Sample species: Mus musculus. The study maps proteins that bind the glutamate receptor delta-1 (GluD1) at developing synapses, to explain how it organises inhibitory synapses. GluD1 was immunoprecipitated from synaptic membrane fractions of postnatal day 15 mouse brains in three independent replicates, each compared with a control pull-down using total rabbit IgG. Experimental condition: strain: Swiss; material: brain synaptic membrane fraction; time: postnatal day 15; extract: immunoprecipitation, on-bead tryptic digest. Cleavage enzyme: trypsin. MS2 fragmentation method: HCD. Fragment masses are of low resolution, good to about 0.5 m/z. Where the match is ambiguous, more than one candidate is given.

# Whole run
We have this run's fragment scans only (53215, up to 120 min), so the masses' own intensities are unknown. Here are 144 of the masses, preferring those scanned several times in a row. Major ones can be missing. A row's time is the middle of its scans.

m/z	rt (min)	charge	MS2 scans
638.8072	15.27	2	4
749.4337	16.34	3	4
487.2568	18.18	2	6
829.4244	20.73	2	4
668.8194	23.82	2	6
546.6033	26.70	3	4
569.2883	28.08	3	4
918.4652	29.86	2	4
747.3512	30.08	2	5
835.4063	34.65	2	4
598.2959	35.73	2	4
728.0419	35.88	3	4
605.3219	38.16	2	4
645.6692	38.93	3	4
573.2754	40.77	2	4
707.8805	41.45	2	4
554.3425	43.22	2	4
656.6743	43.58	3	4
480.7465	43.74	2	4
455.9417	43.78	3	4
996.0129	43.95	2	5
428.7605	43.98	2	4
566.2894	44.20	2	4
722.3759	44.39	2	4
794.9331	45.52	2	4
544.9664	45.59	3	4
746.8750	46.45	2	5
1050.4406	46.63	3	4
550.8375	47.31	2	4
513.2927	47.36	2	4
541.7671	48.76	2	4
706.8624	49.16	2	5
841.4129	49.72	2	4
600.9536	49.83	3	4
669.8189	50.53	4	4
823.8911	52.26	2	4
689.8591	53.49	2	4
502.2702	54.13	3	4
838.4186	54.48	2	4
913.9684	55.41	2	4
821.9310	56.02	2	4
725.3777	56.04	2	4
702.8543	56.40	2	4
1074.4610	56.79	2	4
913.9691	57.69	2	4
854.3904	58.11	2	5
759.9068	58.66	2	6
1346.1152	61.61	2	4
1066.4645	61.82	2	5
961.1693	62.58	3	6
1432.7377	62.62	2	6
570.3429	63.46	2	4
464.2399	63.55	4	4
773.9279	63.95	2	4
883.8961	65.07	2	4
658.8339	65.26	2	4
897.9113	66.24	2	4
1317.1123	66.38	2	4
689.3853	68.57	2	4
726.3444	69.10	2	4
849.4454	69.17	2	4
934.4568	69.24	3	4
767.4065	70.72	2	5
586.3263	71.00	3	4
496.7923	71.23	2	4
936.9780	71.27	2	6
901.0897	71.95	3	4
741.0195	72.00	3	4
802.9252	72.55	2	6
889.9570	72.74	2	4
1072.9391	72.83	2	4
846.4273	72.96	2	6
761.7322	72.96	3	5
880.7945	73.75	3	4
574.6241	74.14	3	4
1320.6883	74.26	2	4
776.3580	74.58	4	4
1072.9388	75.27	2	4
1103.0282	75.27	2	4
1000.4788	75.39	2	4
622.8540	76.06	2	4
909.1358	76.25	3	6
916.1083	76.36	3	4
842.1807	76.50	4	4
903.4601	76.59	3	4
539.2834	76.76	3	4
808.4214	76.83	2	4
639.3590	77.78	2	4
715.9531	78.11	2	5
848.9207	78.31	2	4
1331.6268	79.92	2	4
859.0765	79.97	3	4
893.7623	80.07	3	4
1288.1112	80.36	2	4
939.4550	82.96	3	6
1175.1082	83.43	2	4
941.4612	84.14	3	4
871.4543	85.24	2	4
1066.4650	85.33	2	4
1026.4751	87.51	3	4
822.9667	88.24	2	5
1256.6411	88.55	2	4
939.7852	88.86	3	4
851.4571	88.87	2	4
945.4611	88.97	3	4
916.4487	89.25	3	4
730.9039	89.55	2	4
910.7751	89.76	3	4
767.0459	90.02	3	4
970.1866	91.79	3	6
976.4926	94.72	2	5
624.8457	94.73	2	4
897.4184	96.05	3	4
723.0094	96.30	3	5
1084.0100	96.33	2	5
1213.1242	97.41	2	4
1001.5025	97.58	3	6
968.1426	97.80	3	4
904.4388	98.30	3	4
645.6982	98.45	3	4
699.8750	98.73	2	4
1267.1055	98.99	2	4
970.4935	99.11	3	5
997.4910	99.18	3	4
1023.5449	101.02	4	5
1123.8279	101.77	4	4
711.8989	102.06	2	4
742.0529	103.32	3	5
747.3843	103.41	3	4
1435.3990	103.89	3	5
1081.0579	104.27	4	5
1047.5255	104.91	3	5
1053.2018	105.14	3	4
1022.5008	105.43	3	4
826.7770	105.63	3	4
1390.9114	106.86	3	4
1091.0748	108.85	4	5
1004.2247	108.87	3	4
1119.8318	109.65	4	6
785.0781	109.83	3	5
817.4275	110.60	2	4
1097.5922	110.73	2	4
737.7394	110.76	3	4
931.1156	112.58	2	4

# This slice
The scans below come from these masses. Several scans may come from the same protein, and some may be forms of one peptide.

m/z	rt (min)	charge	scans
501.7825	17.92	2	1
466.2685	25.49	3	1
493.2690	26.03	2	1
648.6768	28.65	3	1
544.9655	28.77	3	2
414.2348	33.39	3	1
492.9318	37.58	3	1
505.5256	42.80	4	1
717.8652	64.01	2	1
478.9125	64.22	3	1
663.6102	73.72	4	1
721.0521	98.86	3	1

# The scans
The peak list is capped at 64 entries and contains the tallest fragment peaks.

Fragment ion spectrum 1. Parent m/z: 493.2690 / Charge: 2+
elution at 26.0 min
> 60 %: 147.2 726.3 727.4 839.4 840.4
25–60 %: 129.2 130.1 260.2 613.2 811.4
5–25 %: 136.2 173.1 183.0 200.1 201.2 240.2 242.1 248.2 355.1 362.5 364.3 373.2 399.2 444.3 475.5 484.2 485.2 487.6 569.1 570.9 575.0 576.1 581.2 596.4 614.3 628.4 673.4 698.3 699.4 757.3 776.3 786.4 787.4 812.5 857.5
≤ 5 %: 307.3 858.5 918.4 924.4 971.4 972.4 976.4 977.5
Peptide candidates:
- [-17.0265]-QSREELIK, probability 99%
Ions assigned:
y1-H2O 129.2
y1 147.2
y2-H2O 242.1
y2 260.2
b3 355.1
y3 373.2
b5 613.2
a6 698.3
b6 726.3
y6 787.4
a7 811.4
b7 839.4
y7-NH3 857.5
y7-NH3 isotope 858.5

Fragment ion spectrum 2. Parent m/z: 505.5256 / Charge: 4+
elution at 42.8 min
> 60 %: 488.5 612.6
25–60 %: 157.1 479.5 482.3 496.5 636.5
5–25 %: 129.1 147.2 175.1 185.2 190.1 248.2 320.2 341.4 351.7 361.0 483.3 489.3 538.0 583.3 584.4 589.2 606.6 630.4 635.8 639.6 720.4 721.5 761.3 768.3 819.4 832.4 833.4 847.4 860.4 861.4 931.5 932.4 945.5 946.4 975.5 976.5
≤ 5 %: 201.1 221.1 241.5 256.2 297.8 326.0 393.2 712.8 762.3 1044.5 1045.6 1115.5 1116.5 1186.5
Peptide candidates:
- LAAMRSDSLVPGTHTPPIR, probability 99%
Ions assigned:
a2 or y1-H2O 157.1
y1 175.1
b2 185.2
b3 256.2
y6++ 361.0
y9-H2O++ or b14+++ 479.5
y4 482.3
y4 isotope 483.3
y9++ 488.5
y10++ 538.0
y5 583.3
y17+++ 612.6
b6 630.4
y18+++ 636.5
y6 720.4
b8 832.4
b8 isotope 833.4
y8-H2O 860.4
y8-H2O isotope 861.4
b9 945.5
b9 isotope 946.4
y9 975.5
y9 isotope 976.5
b10 1044.5
b10 isotope 1045.6

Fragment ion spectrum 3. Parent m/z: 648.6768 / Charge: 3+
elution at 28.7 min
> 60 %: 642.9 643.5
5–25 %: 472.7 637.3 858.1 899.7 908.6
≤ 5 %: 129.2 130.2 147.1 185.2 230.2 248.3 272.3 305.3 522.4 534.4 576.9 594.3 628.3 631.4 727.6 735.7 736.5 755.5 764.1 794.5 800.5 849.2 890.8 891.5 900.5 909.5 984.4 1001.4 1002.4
Peptide candidates:
- QTDEERLELRQQIGTK, probability 99%
Ions assigned:
y1-H2O 129.2
y1 147.1
y8++ 472.7
p-H2O+++ 642.9
y13++ 800.5
y14++ 858.1
b15++ or y15-H2O++ 899.7
y15++ 908.6
b8 1001.4
b8 isotope 1002.4

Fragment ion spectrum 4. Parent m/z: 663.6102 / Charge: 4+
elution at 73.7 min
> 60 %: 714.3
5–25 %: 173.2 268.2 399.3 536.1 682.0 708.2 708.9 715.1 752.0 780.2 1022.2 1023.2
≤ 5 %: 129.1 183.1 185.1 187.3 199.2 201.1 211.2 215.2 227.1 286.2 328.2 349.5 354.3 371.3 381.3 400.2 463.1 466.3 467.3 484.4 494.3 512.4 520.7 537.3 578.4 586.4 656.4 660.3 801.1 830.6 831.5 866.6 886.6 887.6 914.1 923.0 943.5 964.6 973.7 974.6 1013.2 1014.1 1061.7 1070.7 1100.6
Peptide candidates:
- ATLLLPPTLMAASSEDDIDRRPIR, probability 99%
Ions assigned:
b2 173.2
b3-H2O 268.2
b3 286.2
y5++ 349.5
b4-H2O 381.3
b4 399.3
b4 isotope 400.2
b5-H2O 494.3
b5 512.4
y18+++ 682.0
y19-H2O+++ 708.2
y19+++ 714.3
y14++ 801.1
y15++ 866.6
y18++ 1022.2
y19++ 1070.7

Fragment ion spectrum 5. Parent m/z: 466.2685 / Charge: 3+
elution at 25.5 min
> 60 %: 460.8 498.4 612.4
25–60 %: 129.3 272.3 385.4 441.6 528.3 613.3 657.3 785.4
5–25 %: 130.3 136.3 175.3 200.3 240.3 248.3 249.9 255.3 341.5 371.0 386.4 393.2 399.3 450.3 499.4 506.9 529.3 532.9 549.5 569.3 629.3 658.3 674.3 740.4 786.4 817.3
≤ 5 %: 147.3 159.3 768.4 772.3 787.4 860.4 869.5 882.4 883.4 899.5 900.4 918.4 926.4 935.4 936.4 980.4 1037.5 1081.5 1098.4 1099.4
Peptide candidates:
- RELEEKNILPR, probability 99%
Ions assigned:
a1 129.3
y1 175.3
b3++ 200.3
y4++ 249.9
y2-NH3 255.3
y2 272.3
y6++ 371.0
y3 385.4
y3 isotope 386.4
b6++ 393.2
b3 399.3
b7++ 450.3
y4 498.4
y4 isotope 499.4
b8++ 506.9
b4 528.3
b4 isotope 529.3
y5 612.4
y5 isotope 613.3
b5 657.3
b5 isotope 658.3
y6 740.4
b6-NH3 768.4
b6 785.4
b6 isotope 786.4
y7 869.5
b7-NH3 882.4
b7 899.5
b7 isotope 900.4

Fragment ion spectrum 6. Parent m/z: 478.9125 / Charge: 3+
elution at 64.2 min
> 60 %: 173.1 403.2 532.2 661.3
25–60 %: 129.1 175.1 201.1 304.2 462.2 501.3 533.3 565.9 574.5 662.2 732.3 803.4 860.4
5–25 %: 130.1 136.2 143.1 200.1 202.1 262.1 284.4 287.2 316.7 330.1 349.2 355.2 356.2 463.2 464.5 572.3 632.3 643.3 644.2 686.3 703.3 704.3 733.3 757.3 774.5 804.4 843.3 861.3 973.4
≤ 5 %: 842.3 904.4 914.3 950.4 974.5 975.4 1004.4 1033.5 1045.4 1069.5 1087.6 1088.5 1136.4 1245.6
Peptide candidates:
- ISFNLGAAEEVER, probability 99%
Ions assigned:
a2 173.1
y1 175.1
b2 201.1
y2-NH3 287.2
y2 304.2
b6++ 316.7
b3-H2O 330.1
y3 403.2
b4 462.2
y4 532.2
y4 isotope 533.3
b6 632.3
y5-H2O 643.3
y5 661.3
y5 isotope 662.2
b7-NH3 686.3
b7 703.3
y6 732.3
y6 isotope 733.3
b8 774.5
y7 803.4
y7 isotope 804.4
y8-H2O 842.3
y8-NH3 843.3
y8 860.4
y8 isotope 861.3
y9 973.4
y9 isotope 974.5
y10 1087.6
y10 isotope 1088.5

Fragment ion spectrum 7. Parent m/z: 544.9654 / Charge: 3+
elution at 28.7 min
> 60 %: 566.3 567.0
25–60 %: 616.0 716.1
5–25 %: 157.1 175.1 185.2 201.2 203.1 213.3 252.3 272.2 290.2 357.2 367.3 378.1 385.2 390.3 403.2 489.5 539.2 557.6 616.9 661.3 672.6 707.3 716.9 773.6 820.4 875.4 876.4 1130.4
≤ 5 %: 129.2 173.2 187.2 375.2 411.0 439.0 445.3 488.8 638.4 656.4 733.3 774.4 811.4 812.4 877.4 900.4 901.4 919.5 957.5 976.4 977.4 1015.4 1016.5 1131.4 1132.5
Peptide candidates:
- SDSLVPGTHTPPIRR, probability 99%
Ions assigned:
y1 175.1
b2 203.1
b3-H2O 272.2
b3 290.2
a4 375.2
y10+++ 378.1
b4-H2O 385.2
b4 403.2
p-H2O+++ 539.2
y10-H2O++ 557.6
y10++ 566.3
y11++ 616.0
y5 638.4
b7 656.4
y12++ 672.6
y13++ 716.1
y14++ 773.6

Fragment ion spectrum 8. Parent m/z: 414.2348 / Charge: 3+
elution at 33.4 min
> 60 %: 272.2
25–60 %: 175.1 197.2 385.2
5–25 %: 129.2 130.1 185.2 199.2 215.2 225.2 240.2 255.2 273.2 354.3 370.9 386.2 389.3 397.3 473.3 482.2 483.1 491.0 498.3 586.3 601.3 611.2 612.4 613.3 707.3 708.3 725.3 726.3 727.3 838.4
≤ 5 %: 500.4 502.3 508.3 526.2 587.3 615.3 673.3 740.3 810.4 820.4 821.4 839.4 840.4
Against scan 5, the neutral mass is about 156.10 Da lighter. Shared peaks include that scan's y1, y2, y3, y4, y5, y6 and y6++.
Peptide candidates:
- ELEEKNILPR, probability 99%
Ions assigned:
y1 175.1
a2 215.2
b2-H2O 225.2
y2-NH3 255.2
y2 272.2
b3-H2O 354.3
y6++ 370.9
y3 385.2
y3 isotope 386.2
a4 473.3
y8-H2O++ 491.0
y4 498.3
b5-H2O 611.2
y5 612.4
y5 isotope 613.3
b6-H2O 725.3
y6 740.3
b7-H2O 838.4
b7-H2O isotope 839.4

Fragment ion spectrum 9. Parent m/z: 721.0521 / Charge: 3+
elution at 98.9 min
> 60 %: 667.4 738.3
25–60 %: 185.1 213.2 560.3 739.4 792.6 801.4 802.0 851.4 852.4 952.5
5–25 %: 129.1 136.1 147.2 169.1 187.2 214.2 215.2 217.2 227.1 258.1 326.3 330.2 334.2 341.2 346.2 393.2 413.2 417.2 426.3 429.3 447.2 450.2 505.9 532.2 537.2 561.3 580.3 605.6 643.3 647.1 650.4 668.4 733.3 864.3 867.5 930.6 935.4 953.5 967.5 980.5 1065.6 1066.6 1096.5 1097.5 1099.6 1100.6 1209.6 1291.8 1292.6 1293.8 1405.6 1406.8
Peptide candidates:
- VLICMPVGGPELTLASYAAQK, probability 99%
Ions assigned:
imm(Y) 136.1
y1 147.2
a2 185.1
b2 213.2
b4++ 215.2
y2-NH3 258.1
b3 326.3
y6++ 334.2
y3 346.2
y4 417.2
y8++ 426.3
b4 429.3
b5 560.3
b5 isotope 561.3
y5 580.3
b12++ 605.6
y6-NH3 650.4
y6 667.4
y6 isotope 668.4
y7 738.3
y7 isotope 739.4
y16-H2O++ 792.6
y16++ 801.4
y8 851.4
y9 952.5
y9 isotope 953.5
b10 967.5
y10 1065.6
y10 isotope 1066.6
b11 1096.5
b11 isotope 1097.5
b12 1209.6
y12 1291.8
b13-H2O 1292.6
y14 1405.6
y14 isotope 1406.8

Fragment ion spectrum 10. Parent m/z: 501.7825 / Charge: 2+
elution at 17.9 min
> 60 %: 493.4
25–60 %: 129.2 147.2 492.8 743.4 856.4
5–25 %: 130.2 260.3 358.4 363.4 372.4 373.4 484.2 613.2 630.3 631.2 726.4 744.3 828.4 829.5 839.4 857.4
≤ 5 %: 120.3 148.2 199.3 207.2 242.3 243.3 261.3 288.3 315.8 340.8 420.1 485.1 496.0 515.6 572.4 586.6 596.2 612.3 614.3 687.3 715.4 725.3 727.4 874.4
Relative to scan 1, this peptide measures about 17.03 Da heavier. Shared peaks include scan 1's y1 and y2. Shifted by that mass: scan 1's b5 to 630.3, b6 to 743.4, b7 to 856.4.
Peptide candidates:
- QSREELIK, probability 99%
Ions assigned:
y1-H2O 129.2
y1 147.2
y2 260.3
b3 or b6++ 372.4
b4-NH3 484.2
b4-NH3 isotope 485.1
p-H2O++ 492.8
b5-H2O 612.3
b5 630.3
a6 715.4
b6-H2O 725.3
b6-NH3 726.4
b6-NH3 isotope 727.4
b6 743.4
b6 isotope 744.3
a7 828.4
b7-NH3 839.4
b7 856.4
b7 isotope 857.4
y7 874.4

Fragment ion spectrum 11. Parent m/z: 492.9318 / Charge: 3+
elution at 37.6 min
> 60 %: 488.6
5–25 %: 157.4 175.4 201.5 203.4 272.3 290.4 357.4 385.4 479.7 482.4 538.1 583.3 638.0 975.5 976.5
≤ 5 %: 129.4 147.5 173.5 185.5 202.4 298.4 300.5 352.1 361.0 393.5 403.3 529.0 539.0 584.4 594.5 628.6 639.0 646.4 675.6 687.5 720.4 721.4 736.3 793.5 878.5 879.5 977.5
Relative to scan 7, the neutral mass is about 156.10 Da lighter. Shared peaks include that scan's b2, b3 and b4. Moved by the same mass, divided by the ion's charge: scan 7's y5 to 482.4 (y4 here), y10++ to 488.6 (y9++ here), y12++ to 594.5 (y11++ here), y13++ to 638.0 (y12++ here).
Peptide candidates:
- SDSLVPGTHTPPIR, probability 99%
Ions assigned:
y1-H2O 157.4
y1 or a2 175.4
b2 203.4
b3-H2O 272.3
b3 290.4
y6++ 361.0
b4 403.3
y9-H2O++ or y9-NH3++ 479.7
y4 482.4
y9++ 488.6
y10-H2O++ 529.0
y10++ or b11-H2O++ 538.1
y5 583.3
y5 isotope 584.4
y11++ 594.5
y12++ 638.0
y6 720.4
y6 isotope 721.4
y8 878.5
y8 isotope 879.5
y9 975.5
y9 isotope 976.5

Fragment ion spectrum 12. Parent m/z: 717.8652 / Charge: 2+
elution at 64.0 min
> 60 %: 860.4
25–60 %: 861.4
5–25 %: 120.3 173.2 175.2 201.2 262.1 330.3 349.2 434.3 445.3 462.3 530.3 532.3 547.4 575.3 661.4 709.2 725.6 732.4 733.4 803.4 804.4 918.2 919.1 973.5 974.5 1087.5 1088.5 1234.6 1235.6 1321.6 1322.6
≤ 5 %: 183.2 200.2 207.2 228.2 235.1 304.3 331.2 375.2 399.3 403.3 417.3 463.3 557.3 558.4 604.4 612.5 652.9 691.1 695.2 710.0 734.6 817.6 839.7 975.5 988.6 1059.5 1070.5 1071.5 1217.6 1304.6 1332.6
Same neutral mass as scan 6, at another charge and at about the same time. Recurring here: scan 6's y3, y4, y5, y6, y7, y8, y9 and y10.
Peptide candidates:
- ISFNLGAAEEVER, probability 99%
Ions assigned:
imm(F) 120.3
a2 173.2
y1 175.2
b2-H2O 183.2
b2 201.2
y2 304.3
b3-H2O 330.3
y3 403.3
a4 434.3
b4-NH3 445.3
b4 462.3
b4 isotope 463.3
y4 532.3
a5 547.4
b5-H2O 557.3
b5-NH3 558.4
b5 575.3
a6 604.4
y5 661.4
y6 732.4
y6 isotope 733.4
y7 803.4
y7 isotope 804.4
y8 860.4
y8 isotope 861.4
y9 973.5
y9 isotope 974.5
y10-NH3 1070.5
y10 1087.5
y10 isotope 1088.5
y11-NH3 1217.6
y11 1234.6
y11 isotope 1235.6
y12-NH3 1304.6
y12 1321.6
y12 isotope 1322.6

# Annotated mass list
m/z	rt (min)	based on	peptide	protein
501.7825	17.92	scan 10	QSREELIK	Phactr1
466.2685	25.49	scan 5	RELEEKNILPR	Phactr1
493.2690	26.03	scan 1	[-17.0265]-QSREELIK	Phactr1
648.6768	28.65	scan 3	QTDEERLELRQQIGTK	Phactr1
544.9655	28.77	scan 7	SDSLVPGTHTPPIRR	Phactr1
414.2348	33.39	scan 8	ELEEKNILPR	Phactr1
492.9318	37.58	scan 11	SDSLVPGTHTPPIR	Phactr1
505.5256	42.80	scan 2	LAAMRSDSLVPGTHTPPIR	Phactr1
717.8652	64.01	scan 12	ISFNLGAAEEVER	Phactr1
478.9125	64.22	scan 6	ISFNLGAAEEVER	Phactr1
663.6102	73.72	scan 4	ATLLLPPTLMAASSEDDIDRRPIR	Phactr1
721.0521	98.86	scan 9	VLICMPVGGPELTLASYAAQK	Phactr1

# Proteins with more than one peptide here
- Scans 1, 2, 3, 4, 5, 6, 7, 8, 9, 10, 11 and 12: 10 peptides of Phosphatase and actin regulator 1 (Phactr1, Q2M3X8). These scans cover residues 38-61, 77-109, 148-155, 245-265 and 435-461 of its 580 residues.